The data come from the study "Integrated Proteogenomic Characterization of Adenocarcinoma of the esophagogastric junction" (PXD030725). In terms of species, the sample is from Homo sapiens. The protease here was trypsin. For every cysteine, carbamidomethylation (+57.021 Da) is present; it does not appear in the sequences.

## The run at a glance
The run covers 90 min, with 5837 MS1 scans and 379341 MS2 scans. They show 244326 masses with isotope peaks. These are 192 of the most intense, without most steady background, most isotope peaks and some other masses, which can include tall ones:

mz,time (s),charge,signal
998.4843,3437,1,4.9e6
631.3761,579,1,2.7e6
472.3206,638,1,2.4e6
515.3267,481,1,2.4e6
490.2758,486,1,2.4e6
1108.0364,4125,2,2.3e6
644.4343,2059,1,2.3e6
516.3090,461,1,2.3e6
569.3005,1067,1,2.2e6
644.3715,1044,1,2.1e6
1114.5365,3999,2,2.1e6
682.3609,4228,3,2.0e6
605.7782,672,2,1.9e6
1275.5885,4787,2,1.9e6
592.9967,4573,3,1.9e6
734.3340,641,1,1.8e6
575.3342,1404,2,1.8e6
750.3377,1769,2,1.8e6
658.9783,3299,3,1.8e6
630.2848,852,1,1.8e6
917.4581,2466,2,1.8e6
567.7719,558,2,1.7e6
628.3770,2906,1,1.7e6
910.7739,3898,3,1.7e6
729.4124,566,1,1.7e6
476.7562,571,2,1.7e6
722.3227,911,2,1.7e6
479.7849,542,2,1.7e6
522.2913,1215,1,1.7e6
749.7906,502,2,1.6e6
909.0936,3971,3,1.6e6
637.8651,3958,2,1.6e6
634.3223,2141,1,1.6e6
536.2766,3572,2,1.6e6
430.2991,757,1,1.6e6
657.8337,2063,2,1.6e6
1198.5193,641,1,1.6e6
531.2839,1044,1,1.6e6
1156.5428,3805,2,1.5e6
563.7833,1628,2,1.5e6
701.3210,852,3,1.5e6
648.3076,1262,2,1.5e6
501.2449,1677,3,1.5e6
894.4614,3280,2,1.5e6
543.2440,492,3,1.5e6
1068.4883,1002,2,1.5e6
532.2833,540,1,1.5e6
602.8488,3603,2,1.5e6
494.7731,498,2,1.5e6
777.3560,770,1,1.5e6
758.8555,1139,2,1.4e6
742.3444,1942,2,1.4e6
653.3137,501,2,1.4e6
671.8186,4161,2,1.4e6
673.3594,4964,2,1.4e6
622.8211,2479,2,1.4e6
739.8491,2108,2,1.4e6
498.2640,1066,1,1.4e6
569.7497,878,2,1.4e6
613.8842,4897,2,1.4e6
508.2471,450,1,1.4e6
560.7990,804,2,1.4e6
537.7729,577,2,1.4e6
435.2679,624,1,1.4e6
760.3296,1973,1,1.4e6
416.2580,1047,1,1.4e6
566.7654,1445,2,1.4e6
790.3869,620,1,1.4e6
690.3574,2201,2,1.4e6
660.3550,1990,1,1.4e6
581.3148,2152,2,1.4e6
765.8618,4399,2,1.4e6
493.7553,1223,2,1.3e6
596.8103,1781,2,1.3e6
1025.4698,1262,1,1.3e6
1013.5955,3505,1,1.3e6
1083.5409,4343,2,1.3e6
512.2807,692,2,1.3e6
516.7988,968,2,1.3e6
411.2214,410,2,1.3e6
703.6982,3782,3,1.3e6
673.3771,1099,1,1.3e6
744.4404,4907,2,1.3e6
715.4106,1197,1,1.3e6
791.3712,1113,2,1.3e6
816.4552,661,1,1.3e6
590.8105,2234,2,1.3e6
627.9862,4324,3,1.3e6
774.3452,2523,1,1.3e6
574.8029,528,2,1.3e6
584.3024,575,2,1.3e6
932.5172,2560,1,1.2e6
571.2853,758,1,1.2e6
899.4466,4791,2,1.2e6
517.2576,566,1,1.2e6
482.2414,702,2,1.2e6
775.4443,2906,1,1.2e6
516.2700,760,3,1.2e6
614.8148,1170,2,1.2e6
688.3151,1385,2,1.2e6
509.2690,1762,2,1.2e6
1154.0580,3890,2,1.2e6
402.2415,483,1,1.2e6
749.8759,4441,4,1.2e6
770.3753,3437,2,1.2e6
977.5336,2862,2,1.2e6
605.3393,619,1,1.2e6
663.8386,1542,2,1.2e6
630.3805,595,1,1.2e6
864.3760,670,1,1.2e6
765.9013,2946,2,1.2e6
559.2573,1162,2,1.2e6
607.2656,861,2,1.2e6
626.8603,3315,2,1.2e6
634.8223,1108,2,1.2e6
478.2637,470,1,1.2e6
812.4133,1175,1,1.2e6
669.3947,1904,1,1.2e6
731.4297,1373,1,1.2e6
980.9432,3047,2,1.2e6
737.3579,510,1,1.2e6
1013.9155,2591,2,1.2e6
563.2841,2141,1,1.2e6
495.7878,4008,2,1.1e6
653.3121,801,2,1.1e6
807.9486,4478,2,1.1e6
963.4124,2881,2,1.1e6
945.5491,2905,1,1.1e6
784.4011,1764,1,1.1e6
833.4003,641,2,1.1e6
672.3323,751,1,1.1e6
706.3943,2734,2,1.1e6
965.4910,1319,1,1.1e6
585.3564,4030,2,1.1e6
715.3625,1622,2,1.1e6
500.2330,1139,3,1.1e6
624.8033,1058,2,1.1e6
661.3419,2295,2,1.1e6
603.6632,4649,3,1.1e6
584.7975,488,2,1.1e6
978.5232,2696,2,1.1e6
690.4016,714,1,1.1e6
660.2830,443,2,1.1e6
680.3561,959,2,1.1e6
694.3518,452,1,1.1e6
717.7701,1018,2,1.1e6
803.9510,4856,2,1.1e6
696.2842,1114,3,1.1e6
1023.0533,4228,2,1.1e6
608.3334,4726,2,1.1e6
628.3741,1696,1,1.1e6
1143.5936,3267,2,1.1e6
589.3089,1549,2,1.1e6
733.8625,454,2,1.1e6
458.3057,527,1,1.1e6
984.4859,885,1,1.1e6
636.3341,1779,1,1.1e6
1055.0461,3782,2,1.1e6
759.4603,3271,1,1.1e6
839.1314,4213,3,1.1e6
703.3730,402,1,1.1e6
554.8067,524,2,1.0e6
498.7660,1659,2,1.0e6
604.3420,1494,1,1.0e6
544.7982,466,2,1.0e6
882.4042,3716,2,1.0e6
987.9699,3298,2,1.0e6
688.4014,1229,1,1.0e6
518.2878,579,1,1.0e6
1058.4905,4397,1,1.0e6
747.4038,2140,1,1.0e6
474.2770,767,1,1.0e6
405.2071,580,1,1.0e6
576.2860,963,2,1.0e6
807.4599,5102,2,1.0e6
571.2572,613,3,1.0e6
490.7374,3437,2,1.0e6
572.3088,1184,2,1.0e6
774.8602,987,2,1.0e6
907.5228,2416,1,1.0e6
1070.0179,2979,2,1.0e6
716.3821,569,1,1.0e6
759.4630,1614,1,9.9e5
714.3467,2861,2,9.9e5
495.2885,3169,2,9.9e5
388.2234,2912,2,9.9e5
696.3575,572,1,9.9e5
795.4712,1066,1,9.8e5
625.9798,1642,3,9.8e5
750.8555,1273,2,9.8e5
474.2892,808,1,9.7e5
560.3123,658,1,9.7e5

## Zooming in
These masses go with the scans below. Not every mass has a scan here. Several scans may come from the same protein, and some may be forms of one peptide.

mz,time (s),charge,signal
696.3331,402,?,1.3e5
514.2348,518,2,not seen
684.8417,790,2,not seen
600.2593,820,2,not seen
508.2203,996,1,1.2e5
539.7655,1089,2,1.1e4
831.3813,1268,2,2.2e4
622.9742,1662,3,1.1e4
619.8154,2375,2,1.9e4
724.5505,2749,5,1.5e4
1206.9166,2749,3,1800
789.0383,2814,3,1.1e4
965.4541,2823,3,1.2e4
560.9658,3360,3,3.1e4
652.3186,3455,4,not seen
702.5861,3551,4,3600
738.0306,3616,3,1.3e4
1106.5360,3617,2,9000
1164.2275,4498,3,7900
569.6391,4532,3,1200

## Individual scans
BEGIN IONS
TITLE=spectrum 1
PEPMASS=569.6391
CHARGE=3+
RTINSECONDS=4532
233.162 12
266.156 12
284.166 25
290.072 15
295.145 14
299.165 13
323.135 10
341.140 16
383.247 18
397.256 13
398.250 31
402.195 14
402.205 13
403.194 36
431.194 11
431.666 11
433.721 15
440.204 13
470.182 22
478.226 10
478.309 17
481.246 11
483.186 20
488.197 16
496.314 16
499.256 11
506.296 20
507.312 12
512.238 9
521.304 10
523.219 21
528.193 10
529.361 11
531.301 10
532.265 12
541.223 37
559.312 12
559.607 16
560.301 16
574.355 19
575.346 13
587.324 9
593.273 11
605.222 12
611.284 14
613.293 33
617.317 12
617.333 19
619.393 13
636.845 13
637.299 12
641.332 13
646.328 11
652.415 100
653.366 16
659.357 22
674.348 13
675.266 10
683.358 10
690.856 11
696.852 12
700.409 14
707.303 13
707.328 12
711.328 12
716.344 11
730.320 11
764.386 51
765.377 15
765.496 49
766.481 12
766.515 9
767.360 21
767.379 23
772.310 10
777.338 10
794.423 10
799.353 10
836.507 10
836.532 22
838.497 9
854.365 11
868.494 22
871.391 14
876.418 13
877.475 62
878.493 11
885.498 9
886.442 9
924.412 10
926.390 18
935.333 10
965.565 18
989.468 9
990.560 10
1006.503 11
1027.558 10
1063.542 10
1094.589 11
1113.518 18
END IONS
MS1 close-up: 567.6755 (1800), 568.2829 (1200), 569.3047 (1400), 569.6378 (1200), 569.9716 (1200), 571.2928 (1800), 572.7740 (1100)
Peak identities: {"383.247": "y7++", "397.256": "y3", "402.205": "b3", "481.246": "b4-H2O", "499.256": "b4", "541.223": "int(PNEEA)", "613.293": "b5", "652.415": "y6", "653.366": "y12++", "765.496": "y7", "836.532": "y8", "854.365": "b7-NH3", "871.391": "b7", "924.412": "b8-H2O", "965.565": "y9"}
Candidate peptides:
#1 [Delta:H(2)C(2)]-VFEPNEEALGVVLHK (good)
Protein: Mitochondrial import inner membrane translocase subunit TIM44 (TIMM44, O43615)

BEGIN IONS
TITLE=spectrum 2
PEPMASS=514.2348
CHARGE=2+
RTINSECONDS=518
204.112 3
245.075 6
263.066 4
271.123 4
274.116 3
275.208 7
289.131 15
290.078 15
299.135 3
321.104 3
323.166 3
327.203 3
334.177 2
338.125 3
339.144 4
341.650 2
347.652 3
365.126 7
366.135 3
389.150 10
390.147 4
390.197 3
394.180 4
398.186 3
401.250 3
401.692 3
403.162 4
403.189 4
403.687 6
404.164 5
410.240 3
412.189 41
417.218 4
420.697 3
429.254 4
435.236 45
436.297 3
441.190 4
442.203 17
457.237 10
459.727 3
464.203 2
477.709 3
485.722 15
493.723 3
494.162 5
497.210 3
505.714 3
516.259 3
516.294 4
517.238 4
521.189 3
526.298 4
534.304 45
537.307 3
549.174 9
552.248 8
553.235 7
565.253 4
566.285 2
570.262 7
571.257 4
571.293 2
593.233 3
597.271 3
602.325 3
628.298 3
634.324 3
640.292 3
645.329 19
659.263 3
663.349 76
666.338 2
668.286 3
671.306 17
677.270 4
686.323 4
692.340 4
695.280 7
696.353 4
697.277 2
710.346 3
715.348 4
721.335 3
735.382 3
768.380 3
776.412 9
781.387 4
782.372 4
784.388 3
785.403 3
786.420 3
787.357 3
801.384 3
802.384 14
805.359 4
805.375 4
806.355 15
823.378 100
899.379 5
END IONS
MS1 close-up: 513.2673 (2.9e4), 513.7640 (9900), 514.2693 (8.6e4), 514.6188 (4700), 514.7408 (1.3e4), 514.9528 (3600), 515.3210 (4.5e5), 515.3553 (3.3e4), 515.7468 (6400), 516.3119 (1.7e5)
Peak identities: {"275.208": "y2", "289.131": "int(CK)", "290.078": "int(CE)", "365.126": "b3", "389.150": "int(CEV)", "403.189": "y6-H2O++", "403.687": "y6-NH3++", "412.189": "y6++", "435.236": "y3", "441.190": "b7++", "485.722": "y7++", "494.162": "b4", "516.294": "y4-H2O", "517.238": "int(EVCK)", "534.304": "y4", "549.174": "int(CEVC)", "593.233": "b5", "645.329": "y5-H2O", "663.349": "y5", "805.375": "y6-H2O", "806.355": "y6-NH3", "823.378": "y6"}
Candidate peptides:
#1 GFCEVCKK (firm)
Protein: Prosaposin (PSAP, P07602)

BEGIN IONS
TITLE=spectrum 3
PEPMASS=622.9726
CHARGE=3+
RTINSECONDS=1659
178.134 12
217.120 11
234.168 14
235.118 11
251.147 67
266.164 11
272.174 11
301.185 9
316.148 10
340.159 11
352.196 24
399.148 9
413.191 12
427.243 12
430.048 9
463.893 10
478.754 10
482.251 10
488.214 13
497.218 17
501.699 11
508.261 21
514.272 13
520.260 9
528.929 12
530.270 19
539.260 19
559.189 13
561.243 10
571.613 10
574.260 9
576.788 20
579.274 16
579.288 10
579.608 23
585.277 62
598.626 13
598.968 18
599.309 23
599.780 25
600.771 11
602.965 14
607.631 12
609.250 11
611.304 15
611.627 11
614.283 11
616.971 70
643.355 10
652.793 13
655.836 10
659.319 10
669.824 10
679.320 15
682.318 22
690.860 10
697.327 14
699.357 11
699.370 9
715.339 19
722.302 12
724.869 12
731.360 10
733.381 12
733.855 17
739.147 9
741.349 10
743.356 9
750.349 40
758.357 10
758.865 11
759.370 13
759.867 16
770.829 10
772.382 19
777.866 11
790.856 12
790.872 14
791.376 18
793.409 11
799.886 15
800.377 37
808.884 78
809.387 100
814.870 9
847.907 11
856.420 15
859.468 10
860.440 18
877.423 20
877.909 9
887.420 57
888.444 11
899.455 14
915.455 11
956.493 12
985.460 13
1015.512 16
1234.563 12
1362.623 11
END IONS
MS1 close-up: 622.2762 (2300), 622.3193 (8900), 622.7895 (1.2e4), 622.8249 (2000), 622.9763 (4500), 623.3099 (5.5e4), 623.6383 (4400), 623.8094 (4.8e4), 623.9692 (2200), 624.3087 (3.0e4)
Peak identities: {"251.147": "b2", "352.196": "b3", "508.261": "y8++", "530.270": "y4", "539.260": "b9-H2O++", "576.788": "y9++", "585.277": "y14+++", "611.304": "y10-H2O++", "616.971": "precursor-H2O+++", "643.355": "y5", "697.327": "b6-H2O", "715.339": "b6", "733.855": "b12-H2O++", "758.357": "y12++", "758.865": "y12++ isotope", "759.370": "y12++ 2nd isotope", "759.867": "y12++ 3rd isotope", "772.382": "y6", "799.886": "y13-H2O++", "800.377": "y13-NH3++", "808.884": "y13++", "809.387": "y13++ isotope", "847.907": "b14-NH3++", "856.420": "b14++", "877.423": "y14++", "887.420": "y7", "1015.512": "y8"}
Candidate peptides:
#1 LHTFESHKDEIFQVH (firm)
Protein: Histone-binding protein RBBP7 (RBBP7, Q16576)

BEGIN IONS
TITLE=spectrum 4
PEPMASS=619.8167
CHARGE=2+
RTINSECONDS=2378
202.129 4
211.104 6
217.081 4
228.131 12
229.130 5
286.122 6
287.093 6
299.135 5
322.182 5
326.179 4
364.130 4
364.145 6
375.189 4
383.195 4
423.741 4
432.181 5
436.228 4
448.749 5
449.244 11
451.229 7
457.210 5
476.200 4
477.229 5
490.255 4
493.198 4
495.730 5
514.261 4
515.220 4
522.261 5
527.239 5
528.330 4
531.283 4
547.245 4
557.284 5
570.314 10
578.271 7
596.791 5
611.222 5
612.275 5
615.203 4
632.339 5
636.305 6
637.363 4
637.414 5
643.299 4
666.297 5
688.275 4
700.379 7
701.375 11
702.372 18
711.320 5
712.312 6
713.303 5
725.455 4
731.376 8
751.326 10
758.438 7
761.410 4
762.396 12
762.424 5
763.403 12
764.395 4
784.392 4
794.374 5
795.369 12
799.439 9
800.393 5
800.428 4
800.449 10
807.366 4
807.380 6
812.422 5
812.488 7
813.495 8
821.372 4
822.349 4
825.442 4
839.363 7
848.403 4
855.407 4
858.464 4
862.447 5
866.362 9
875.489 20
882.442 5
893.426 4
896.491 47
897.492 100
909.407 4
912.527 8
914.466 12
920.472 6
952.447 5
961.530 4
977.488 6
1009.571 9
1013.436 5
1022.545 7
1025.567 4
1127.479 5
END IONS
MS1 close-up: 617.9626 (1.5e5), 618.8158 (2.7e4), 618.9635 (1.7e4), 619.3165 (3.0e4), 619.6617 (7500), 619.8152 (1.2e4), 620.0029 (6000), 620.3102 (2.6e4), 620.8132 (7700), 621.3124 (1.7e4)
Peak identities: {"217.081": "b2", "364.145": "b3", "477.229": "b4", "578.271": "y6", "762.396": "b7", "858.464": "y9-NH3", "875.489": "y9", "977.488": "b10", "1022.545": "y10"}
Candidate peptides:
#1 SEFILATGSADK (fair)
Protein: Histone-binding protein RBBP7 (RBBP7, Q16576) (or a close relative), if the peptide is right

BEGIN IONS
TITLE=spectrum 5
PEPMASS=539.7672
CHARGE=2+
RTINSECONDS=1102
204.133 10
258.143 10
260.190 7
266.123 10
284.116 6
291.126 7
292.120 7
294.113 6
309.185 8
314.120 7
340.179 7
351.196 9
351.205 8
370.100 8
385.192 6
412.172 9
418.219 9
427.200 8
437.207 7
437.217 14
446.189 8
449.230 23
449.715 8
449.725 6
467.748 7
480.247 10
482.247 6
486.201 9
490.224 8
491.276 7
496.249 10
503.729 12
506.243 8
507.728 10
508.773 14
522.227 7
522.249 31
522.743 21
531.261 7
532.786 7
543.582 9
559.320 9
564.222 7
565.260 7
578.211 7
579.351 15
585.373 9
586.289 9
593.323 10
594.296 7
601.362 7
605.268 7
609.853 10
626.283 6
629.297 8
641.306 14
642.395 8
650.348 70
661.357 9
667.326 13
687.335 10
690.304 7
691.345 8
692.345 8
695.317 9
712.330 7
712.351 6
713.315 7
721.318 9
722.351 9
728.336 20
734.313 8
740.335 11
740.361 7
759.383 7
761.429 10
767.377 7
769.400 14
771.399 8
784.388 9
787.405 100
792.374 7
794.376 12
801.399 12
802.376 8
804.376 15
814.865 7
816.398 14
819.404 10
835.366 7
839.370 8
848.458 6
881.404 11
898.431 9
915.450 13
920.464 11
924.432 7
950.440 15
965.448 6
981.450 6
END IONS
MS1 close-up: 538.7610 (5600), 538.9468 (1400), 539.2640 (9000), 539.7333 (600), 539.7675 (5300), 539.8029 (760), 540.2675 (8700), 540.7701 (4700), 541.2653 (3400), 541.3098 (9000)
Peak identities: {"204.133": "y2", "351.205": "y3", "449.230": "y8-H2O++", "449.725": "y8-NH3++", "480.247": "y4", "486.201": "b4", "531.261": "precursor-NH3++", "593.323": "y5", "650.348": "y6", "728.336": "b6", "769.400": "y7-H2O", "787.405": "y7", "898.431": "y8-NH3", "915.450": "y8"}
Candidate peptides:
#1 YQHGLEFGK (firm)
Protein: N-alpha-acetyltransferase 25, NatB auxiliary subunit (NAA25, Q14CX7)

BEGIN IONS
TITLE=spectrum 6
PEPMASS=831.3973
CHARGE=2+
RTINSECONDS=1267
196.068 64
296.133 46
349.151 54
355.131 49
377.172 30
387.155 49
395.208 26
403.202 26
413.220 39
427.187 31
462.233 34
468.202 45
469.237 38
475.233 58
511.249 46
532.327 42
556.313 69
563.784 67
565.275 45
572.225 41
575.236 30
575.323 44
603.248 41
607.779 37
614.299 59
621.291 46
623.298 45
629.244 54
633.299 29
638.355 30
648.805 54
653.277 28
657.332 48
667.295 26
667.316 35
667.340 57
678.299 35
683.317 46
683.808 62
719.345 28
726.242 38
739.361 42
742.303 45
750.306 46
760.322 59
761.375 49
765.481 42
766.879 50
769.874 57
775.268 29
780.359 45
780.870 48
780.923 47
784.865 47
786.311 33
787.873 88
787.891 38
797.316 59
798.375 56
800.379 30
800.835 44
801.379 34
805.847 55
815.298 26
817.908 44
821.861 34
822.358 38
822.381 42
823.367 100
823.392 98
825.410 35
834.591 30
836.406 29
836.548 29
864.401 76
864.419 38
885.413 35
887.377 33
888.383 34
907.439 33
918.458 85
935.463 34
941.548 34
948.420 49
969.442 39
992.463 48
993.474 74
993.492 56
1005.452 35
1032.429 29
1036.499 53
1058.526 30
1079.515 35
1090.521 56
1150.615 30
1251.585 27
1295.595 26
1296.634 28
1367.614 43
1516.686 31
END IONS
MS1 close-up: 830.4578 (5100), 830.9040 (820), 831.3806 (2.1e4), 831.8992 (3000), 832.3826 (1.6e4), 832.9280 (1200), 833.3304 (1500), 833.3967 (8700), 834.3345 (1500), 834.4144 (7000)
Peak identities: {"403.202": "y3-NH3", "469.237": "b6", "565.275": "b8-H2O", "739.361": "y17++", "780.359": "b11-H2O", "787.891": "y18++", "798.375": "b11", "822.381": "precursor-H2O++", "864.419": "y8", "885.413": "b12", "935.463": "y9", "1079.515": "y11"}
Candidate peptides:
#1 SPLGGGGGSGASSQAACLK (good)
Protein: Male-specific lethal 1 homolog (MSL1, Q68DK7)

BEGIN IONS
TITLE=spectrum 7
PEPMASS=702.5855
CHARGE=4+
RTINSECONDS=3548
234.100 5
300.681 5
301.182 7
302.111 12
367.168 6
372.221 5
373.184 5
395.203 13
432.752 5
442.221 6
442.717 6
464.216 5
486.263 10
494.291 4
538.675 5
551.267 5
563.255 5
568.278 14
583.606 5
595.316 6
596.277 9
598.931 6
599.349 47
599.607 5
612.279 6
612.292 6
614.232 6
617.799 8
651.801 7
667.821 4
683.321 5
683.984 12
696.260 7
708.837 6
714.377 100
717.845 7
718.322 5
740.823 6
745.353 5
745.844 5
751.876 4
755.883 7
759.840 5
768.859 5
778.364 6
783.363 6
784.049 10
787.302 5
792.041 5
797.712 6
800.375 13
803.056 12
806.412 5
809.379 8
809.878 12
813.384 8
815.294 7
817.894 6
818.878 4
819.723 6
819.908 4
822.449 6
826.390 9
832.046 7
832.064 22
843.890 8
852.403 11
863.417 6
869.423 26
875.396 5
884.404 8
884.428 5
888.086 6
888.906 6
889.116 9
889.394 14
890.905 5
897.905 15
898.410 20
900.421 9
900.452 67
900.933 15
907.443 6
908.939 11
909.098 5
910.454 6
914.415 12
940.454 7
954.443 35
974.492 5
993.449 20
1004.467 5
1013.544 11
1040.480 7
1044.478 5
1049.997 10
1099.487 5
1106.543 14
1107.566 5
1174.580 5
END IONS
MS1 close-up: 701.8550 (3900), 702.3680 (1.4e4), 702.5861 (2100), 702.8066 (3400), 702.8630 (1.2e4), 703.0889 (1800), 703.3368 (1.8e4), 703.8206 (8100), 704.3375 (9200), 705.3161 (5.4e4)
Peak identities: {"301.182": "y3", "302.111": "int(WD)", "372.221": "y4", "395.203": "int(LSGH)", "442.221": "y8-NH3++", "486.263": "y5", "568.278": "a6", "596.277": "b6", "598.931": "b17+++", "599.349": "y6", "708.837": "b14-H2O++", "714.377": "y7", "717.845": "b14++", "755.883": "y13++", "759.840": "b15-NH3++", "809.379": "b16-NH3++", "809.878": "b16-NH3++ isotope", "813.384": "y14++", "817.894": "b16++", "822.449": "b8", "869.423": "y24+++", "888.906": "b17-H2O++", "889.394": "b17-NH3++", "897.905": "b17++", "898.410": "b17++ isotope", "900.452": "y8", "907.443": "y25+++", "914.415": "y16++", "954.443": "b18++", "993.449": "y18++", "1013.544": "y9", "1049.997": "y19++", "1106.543": "y20++"}
Candidate peptides:
#1 SNLSGHLLSASDDHTVCLWDINAGPK (firm)
Protein: Histone-binding protein RBBP7 (RBBP7, Q16576)

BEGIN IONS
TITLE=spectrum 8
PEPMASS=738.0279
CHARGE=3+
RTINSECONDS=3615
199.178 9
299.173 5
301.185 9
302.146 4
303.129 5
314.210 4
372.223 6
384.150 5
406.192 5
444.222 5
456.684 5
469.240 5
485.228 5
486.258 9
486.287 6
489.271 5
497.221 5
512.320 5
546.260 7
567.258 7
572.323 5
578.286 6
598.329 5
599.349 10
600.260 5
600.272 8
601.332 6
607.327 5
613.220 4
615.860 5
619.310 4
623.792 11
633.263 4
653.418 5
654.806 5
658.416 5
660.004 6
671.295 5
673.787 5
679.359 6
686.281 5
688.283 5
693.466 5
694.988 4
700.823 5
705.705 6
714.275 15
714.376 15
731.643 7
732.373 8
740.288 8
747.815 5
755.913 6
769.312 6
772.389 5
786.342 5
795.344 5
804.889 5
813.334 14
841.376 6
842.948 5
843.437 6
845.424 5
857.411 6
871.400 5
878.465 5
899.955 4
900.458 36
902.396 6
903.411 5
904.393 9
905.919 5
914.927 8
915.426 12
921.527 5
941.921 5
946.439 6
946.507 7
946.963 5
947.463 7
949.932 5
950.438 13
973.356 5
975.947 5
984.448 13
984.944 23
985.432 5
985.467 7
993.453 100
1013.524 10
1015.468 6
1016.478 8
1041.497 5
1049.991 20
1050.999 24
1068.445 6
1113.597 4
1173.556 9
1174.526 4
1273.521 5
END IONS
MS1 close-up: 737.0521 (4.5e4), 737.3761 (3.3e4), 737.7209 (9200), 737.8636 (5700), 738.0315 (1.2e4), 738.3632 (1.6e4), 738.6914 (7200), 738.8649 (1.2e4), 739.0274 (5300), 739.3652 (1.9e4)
Compared with scan 7, the neutral mass is about 595.25 Da lighter. The peaks in common include scan 7's y4, y5, y6, y7, y8, y9, y18++ and y19++. Moved by the same mass, divided by the ion's charge: scan 7's b17++ to 600.272 (b11++ here).
Peak identities: {"199.178": "a2", "299.173": "int(INA)", "301.185": "y3", "314.210": "b3", "372.223": "y4", "469.240": "y5-NH3", "486.258": "y5", "578.286": "y10-H2O++", "599.349": "y6", "600.272": "b11++", "714.376": "y7", "804.889": "y14-NH3++", "900.458": "y8", "905.919": "y16-NH3++", "949.932": "y17++", "975.947": "b18-H2O++", "984.448": "y18-H2O++", "984.944": "b18++", "993.453": "y18++", "1013.524": "y9", "1041.497": "y19-NH3++", "1049.991": "y19++", "1173.556": "y10"}
Candidate peptides:
#1 LLSASDDHTVCLWDINAGPK (firm)
Protein: Histone-binding protein RBBP7 (RBBP7, Q16576)

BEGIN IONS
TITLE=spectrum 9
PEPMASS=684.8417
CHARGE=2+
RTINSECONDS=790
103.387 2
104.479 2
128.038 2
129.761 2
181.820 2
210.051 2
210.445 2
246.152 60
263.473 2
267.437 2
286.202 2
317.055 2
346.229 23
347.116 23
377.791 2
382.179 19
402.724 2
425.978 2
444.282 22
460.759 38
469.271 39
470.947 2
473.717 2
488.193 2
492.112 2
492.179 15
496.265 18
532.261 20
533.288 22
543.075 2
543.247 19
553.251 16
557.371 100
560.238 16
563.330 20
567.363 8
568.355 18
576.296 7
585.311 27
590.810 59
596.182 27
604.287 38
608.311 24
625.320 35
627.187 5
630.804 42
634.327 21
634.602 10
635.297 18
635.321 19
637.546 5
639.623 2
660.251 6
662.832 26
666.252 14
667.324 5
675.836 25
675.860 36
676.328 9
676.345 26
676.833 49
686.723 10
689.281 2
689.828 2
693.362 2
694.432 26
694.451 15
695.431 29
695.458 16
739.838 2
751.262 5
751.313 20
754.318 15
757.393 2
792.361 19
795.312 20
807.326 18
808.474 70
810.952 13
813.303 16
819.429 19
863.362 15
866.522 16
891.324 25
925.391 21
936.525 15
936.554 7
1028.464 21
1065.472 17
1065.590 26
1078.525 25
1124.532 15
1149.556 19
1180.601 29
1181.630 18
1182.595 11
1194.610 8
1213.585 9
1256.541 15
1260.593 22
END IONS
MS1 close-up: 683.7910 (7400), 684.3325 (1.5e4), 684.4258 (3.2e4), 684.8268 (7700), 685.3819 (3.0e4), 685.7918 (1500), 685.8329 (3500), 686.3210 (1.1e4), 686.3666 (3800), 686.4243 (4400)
Peak identities: {"246.152": "y2", "444.282": "y4", "533.288": "y9++", "557.371": "y5", "590.810": "y10++", "625.320": "y11-H2O++", "634.327": "y11++", "675.836": "precursor-H2O++", "676.328": "precursor-NH3++", "694.432": "y6", "808.474": "y7", "925.391": "b8", "936.525": "y8", "1065.590": "y9", "1180.601": "y10"}
Candidate peptides:
#1 TSDEQNHLVVAR (firm)
Protein: Histone-binding protein RBBP7 (RBBP7, Q16576)

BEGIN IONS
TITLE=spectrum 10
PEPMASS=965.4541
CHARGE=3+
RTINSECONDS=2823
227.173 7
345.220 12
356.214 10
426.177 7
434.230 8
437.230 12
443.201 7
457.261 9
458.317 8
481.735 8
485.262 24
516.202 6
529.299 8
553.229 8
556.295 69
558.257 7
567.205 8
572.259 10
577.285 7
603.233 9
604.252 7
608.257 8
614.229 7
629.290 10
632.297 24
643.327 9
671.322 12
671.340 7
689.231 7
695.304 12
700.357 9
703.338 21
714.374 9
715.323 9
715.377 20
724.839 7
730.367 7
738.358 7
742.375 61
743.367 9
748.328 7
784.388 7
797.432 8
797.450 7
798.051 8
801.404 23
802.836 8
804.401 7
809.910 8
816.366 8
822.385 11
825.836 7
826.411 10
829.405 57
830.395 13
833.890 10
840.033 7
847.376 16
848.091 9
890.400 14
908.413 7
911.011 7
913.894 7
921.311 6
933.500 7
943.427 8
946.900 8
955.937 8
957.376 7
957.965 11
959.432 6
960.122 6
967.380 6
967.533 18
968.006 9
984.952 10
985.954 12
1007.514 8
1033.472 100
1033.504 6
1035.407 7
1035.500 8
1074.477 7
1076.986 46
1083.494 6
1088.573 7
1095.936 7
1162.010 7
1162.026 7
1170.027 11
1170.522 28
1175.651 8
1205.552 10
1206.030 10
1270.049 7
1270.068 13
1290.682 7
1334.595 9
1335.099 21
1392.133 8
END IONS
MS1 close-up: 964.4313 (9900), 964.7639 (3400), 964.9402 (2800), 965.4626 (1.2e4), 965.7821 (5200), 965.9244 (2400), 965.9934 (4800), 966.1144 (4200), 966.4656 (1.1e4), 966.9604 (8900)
Peak identities: {"227.173": "b2", "356.214": "b3", "434.230": "y4", "457.261": "a4", "481.735": "y8++", "485.262": "b4", "556.295": "b5", "742.375": "b6", "829.405": "b7", "957.965": "b18-H2O++", "959.432": "precursor-H2O+++", "984.952": "y18++", "1033.472": "y19++", "1076.986": "y20++", "1170.027": "y21++", "1170.522": "y21++ isotope", "1205.552": "y22++", "1270.068": "y23++", "1334.595": "y24++", "1335.099": "y24++ isotope"}
Candidate peptides:
#1 LIEEAWSPPAEGEHSLEGEVHYSAEK (good)
Protein: N-alpha-acetyltransferase 25, NatB auxiliary subunit (NAA25, Q14CX7)

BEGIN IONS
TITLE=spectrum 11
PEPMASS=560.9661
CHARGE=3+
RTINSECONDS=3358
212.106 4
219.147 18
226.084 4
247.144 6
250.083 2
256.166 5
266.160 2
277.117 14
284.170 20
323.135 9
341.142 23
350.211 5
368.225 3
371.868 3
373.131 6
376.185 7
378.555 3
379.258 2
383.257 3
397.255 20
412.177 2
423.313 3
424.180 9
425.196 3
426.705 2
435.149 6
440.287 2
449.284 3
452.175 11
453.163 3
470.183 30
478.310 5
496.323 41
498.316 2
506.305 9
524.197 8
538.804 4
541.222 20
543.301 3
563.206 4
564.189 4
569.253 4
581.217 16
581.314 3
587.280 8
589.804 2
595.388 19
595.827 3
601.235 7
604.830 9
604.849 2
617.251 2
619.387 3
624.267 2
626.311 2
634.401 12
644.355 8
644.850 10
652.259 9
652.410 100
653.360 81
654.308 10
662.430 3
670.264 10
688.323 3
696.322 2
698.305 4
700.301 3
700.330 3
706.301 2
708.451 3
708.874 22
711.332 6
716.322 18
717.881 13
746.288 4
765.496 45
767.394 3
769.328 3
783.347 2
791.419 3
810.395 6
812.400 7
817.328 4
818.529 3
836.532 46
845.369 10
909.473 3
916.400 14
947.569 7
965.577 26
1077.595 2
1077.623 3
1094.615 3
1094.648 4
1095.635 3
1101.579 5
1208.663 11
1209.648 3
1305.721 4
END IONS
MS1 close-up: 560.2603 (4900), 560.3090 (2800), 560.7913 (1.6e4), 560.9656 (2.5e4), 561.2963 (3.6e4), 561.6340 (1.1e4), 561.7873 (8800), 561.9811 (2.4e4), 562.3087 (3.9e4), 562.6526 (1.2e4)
Against scan 1, the neutral mass is about 26.02 Da lighter. The peaks in common include scan 1's y3, y6, y7, y7++, y8, y9 and y12++. Moved by the same mass: that scan's b3 to 376.185, b5 to 587.280, b7 to 845.369.
Peak identities: {"219.147": "a2", "247.144": "b2", "256.166": "int(GVV)", "266.160": "y2-H2O", "277.117": "int(FE)", "284.170": "y2", "323.135": "int(EPN-H2O)", "341.142": "int(EPN)", "373.131": "int(NEE)", "376.185": "b3", "383.257": "y7++", "397.255": "y3", "449.284": "int(VVLH)", "470.183": "int(EPNE)", "478.310": "y4-H2O", "496.323": "y4", "538.804": "y10-H2O++", "541.222": "int(PNEEA)", "587.280": "b5", "595.388": "y5", "595.827": "y11-H2O++", "604.830": "y11++", "644.355": "y12-H2O++", "644.850": "y12-NH3++", "652.410": "y6", "653.360": "y12++", "654.308": "int(PNEEAL)", "688.323": "a6", "698.305": "b6-H2O", "708.874": "y13-H2O++", "716.322": "b6", "717.881": "y13++", "765.496": "y7", "791.419": "y14++", "836.532": "y8", "845.369": "b7", "916.400": "b8", "947.569": "y9-H2O", "965.577": "y9", "1077.595": "y10-NH3", "1094.615": "y10", "1208.663": "y11", "1305.721": "y12"}
Candidate peptides:
#1 VFEPNEEALGVVLHK (firm)
Protein: Mitochondrial import inner membrane translocase subunit TIM44 (TIMM44, O43615)

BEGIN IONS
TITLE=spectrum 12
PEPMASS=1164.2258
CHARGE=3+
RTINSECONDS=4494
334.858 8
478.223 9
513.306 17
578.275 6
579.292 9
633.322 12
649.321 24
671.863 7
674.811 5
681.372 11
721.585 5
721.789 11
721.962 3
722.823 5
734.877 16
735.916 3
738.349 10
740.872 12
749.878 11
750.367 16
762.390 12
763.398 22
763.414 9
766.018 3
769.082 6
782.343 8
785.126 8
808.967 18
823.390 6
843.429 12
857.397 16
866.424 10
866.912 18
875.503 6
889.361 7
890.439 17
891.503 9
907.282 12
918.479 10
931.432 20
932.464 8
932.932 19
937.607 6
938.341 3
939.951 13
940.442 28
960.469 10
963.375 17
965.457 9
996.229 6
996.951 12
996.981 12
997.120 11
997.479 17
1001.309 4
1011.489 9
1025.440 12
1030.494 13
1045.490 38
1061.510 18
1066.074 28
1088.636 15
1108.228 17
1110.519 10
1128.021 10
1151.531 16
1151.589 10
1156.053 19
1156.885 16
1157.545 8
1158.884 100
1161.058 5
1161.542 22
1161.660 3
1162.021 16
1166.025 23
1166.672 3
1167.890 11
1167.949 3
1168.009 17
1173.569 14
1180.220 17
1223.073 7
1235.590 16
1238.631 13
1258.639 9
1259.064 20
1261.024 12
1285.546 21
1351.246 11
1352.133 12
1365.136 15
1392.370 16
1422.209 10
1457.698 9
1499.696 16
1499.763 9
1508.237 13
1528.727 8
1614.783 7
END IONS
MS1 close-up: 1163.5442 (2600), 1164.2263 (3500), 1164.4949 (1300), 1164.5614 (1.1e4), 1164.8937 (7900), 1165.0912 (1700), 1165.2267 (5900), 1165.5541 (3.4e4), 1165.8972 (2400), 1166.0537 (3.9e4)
Peak identities: {"578.275": "y6", "649.321": "b6", "740.872": "y14-H2O++", "749.878": "y14++", "762.390": "y8", "857.397": "b16-H2O++", "866.424": "b16++", "931.432": "b17-NH3++", "939.951": "b17++", "996.951": "b18++", "1011.489": "b10-H2O", "1045.490": "b19++", "1151.589": "y11", "1161.542": "b21-H2O++", "1162.021": "b21-NH3++", "1223.073": "y22-NH3++", "1238.631": "y12", "1365.136": "b24++", "1528.727": "y28++"}
Candidate peptides:
#1 PSHLVDAHTAEVNCLSFNPYSEFILATGSADK (good)
Protein: Histone-binding protein RBBP7 (RBBP7, Q16576)

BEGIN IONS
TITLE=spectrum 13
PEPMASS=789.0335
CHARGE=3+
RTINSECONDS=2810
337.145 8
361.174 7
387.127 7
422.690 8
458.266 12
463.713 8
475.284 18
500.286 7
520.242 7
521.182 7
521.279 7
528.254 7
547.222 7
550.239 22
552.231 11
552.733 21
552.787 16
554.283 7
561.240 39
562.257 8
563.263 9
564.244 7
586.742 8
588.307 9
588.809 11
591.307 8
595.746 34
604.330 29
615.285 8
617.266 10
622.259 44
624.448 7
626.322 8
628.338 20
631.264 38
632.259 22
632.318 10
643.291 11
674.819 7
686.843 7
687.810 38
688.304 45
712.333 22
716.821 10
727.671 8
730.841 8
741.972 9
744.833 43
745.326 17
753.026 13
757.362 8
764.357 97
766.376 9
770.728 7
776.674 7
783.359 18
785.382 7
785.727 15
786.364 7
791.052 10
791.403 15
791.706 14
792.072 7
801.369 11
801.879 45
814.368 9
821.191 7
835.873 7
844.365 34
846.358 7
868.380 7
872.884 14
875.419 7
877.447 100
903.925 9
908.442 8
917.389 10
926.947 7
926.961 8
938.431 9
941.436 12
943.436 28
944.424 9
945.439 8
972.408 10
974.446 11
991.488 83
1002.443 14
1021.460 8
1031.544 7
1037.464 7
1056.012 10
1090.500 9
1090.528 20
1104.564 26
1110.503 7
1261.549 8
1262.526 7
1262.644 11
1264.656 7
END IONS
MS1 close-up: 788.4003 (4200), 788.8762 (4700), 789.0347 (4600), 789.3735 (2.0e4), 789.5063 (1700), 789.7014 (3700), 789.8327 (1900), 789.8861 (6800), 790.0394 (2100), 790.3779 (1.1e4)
Peak identities: {"387.127": "b4-H2O", "422.690": "b8++", "458.266": "y4-NH3", "463.713": "b9-NH3++", "475.284": "y4", "552.231": "b10++", "552.787": "y9++", "561.240": "b5", "586.742": "b11-H2O++", "588.307": "y10++", "588.809": "y10++ isotope", "595.746": "b11++", "604.330": "y5", "622.259": "b12-H2O++", "631.264": "b12++", "687.810": "b13++", "744.833": "b14++", "764.357": "y6", "783.359": "precursor-NH3+++", "801.369": "b15++", "844.365": "b8", "872.884": "b16-NH3++", "877.447": "y7", "943.436": "b9", "974.446": "y8-NH3", "991.488": "y8", "1037.464": "b19-NH3++", "1104.564": "y9", "1261.549": "b12", "1262.644": "y11"}
Candidate peptides:
#1 GEMSRPGEVCSALNLCESLQK (firm)
Protein: Prosaposin (PSAP, P07602)

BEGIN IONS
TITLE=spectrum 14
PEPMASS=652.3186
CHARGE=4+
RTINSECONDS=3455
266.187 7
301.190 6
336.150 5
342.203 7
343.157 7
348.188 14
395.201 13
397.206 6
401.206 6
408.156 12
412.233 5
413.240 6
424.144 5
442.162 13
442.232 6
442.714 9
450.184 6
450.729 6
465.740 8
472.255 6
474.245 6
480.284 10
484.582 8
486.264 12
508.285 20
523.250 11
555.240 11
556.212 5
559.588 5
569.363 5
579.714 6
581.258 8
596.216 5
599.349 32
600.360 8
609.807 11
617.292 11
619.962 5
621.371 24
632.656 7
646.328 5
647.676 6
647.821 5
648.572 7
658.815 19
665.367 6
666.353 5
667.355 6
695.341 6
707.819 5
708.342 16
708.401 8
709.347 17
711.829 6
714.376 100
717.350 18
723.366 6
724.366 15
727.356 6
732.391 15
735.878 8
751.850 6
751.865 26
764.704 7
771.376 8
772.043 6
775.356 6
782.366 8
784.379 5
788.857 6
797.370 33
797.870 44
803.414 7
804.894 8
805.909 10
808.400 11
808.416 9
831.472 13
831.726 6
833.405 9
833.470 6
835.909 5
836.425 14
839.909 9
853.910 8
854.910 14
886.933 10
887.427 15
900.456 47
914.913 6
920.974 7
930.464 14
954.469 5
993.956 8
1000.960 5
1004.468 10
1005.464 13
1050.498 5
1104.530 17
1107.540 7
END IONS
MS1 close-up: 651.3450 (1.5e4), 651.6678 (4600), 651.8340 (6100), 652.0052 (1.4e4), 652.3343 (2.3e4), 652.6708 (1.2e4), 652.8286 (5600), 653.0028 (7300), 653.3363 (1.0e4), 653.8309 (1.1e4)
Against scan 7, this peptide measures about 201.07 Da lighter. The peaks in common include that scan's y3, y5, y6, y7 and y8. Shifted by that mass, divided by the ion's charge: that scan's b6 to 395.201 (b4 here), b8 to 621.371 (b6 here), b16++ to 717.350 (b14++ here), b17++ to 797.370 (b15++ here), b18++ to 853.910 (b16++ here).
Peak identities: {"301.190": "y3", "343.157": "int(DIN)", "395.201": "b4", "450.729": "y8++", "486.264": "y5", "508.285": "b5", "599.349": "y6", "617.292": "b12++", "621.371": "b6", "647.821": "precursor-H2O++++", "658.815": "b13-H2O++", "708.342": "b14-H2O++", "708.401": "b7", "714.376": "y7", "717.350": "b14++", "797.370": "b15++", "797.870": "b15++ isotope", "831.726": "y23+++", "853.910": "b16++", "900.456": "y8", "1004.468": "b18++"}
Candidate peptides:
#1 LSGHLLSASDDHTVCLWDINAGPK (firm)
Protein: Histone-binding protein RBBP7 (RBBP7, Q16576)

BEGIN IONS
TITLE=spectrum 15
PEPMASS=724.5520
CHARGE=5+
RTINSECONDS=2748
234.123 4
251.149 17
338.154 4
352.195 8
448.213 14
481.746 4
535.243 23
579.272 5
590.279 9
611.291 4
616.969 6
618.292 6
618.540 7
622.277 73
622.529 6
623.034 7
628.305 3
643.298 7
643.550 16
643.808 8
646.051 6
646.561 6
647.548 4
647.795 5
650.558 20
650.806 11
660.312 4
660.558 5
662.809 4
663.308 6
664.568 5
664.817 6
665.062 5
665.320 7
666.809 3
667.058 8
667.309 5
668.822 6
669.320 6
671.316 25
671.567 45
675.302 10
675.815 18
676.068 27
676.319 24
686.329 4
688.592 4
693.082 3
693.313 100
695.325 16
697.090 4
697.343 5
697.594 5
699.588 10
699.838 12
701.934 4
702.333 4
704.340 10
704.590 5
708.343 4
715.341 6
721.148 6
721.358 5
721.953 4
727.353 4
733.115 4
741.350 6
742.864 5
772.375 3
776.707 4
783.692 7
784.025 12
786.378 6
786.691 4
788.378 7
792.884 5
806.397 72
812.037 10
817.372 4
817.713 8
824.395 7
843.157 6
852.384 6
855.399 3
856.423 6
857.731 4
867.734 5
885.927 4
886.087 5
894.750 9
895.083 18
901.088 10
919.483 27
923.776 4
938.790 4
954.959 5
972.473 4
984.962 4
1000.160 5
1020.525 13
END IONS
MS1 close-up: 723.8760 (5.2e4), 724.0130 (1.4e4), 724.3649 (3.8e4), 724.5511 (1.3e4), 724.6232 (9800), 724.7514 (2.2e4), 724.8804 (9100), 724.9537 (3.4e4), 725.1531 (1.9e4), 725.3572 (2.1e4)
Relative to scan 3, the neutral mass is about 1751.83 Da heavier. Recurring here: that scan's b2, b3, b6 and b14++.
Peak identities: {"251.149": "b2", "338.154": "y7-H2O++", "352.195": "b3", "448.213": "y4", "481.746": "b8-H2O++", "535.243": "y5", "616.969": "b15+++", "622.277": "y6", "628.305": "b5", "660.312": "b11-H2O++", "669.320": "b11++", "675.302": "y7-H2O", "693.313": "y7", "701.934": "y30^5", "715.341": "b6", "721.148": "precursor-NH3^5", "742.864": "b12++", "788.378": "y8-H2O", "792.884": "y15++", "806.397": "y8", "824.395": "a7", "852.384": "b7", "856.423": "b14++", "885.927": "y16++", "919.483": "y9", "1020.525": "y10"}
Candidate peptides:
#1 LHTFESHKDEIFQVHWSPHNETILASSGTDR (firm)
Protein: Histone-binding protein RBBP7 (RBBP7, Q16576)

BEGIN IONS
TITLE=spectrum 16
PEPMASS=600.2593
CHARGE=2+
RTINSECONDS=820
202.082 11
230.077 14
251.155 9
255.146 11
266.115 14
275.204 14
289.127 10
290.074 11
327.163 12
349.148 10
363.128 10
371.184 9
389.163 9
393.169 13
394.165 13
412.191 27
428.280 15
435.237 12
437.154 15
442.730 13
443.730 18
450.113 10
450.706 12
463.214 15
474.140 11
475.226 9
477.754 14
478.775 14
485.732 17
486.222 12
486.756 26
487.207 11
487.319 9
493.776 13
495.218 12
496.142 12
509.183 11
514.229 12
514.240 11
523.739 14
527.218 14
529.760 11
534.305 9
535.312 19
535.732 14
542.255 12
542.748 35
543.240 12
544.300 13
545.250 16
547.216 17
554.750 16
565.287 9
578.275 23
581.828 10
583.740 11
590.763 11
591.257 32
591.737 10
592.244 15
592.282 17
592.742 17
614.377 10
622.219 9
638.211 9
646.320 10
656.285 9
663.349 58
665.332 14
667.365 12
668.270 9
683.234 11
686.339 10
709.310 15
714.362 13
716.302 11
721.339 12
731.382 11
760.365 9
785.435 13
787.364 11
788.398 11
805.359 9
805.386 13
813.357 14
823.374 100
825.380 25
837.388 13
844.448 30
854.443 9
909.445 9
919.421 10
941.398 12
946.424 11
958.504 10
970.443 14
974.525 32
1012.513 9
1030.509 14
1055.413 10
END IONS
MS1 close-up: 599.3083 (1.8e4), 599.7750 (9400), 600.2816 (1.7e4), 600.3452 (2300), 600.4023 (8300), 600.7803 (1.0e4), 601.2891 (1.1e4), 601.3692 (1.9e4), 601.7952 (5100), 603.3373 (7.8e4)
Relative to scan 2, the neutral mass is about 172.05 Da heavier. The peaks in common include that scan's y2, y3, y4, y5, y6, y6++ and y7++. Shifted by that mass, divided by the ion's charge: scan 2's b7++ to 527.218 (b9++ here).
Peak identities: {"202.082": "a3", "230.077": "b3", "275.204": "y2", "412.191": "y6++", "435.237": "y3", "485.732": "y7++", "514.240": "y8++", "527.218": "b9++", "534.305": "y4", "542.748": "y9++", "591.257": "precursor-H2O++", "646.320": "y5-NH3", "663.349": "y5", "805.359": "y6-H2O", "823.374": "y6", "970.443": "y7"}
Candidate peptides:
#1 DGGFCEVCKK (firm)
Protein: Prosaposin (PSAP, P07602)

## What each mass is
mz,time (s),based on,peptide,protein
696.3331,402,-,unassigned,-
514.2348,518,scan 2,GFCEVCKK,PSAP
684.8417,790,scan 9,TSDEQNHLVVAR,RBBP7
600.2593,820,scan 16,DGGFCEVCKK,PSAP
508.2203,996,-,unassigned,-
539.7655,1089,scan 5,YQHGLEFGK,NAA25
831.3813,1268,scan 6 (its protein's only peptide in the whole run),SPLGGGGGSGASSQAACLK,MSL1 (rests on one peptide)
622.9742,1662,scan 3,LHTFESHKDEIFQVH,RBBP7
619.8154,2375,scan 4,SEFILATGSADK (uncertain),"RBBP7 (or a close relative), if the peptide is right"
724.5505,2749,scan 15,LHTFESHKDEIFQVHWSPHNETILASSGTDR,RBBP7
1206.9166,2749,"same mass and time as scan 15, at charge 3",LHTFESHKDEIFQVHWSPHNETILASSGTDR,RBBP7
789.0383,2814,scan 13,GEMSRPGEVCSALNLCESLQK,PSAP
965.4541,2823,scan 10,LIEEAWSPPAEGEHSLEGEVHYSAEK,NAA25
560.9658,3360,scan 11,VFEPNEEALGVVLHK,TIMM44
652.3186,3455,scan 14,LSGHLLSASDDHTVCLWDINAGPK,RBBP7
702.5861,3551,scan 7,SNLSGHLLSASDDHTVCLWDINAGPK,RBBP7
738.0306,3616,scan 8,LLSASDDHTVCLWDINAGPK,RBBP7
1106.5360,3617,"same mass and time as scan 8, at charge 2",LLSASDDHTVCLWDINAGPK,RBBP7
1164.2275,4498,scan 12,PSHLVDAHTAEVNCLSFNPYSEFILATGSADK,RBBP7
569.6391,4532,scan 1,[Delta:H(2)C(2)]-VFEPNEEALGVVLHK,TIMM44

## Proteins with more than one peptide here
- Scans 2, 13 and 16: 3 peptides of Prosaposin (PSAP, P07602). These scans cover residues 123-143 and 405-414 of its 524 residues.
- Scans 3, 7, 8, 9, 12, 14 and 15: 7 peptides of Histone-binding protein RBBP7 (RBBP7, Q16576). These scans cover residues 71-82, 186-211, 264-295 and 309-339 of its 425 residues. Scan 4 may belong here too.
- Scans 5 and 10: 2 peptides of N-alpha-acetyltransferase 25, NatB auxiliary subunit (NAA25, Q14CX7). These scans cover residues 276-301 and 446-454 of its 972 residues.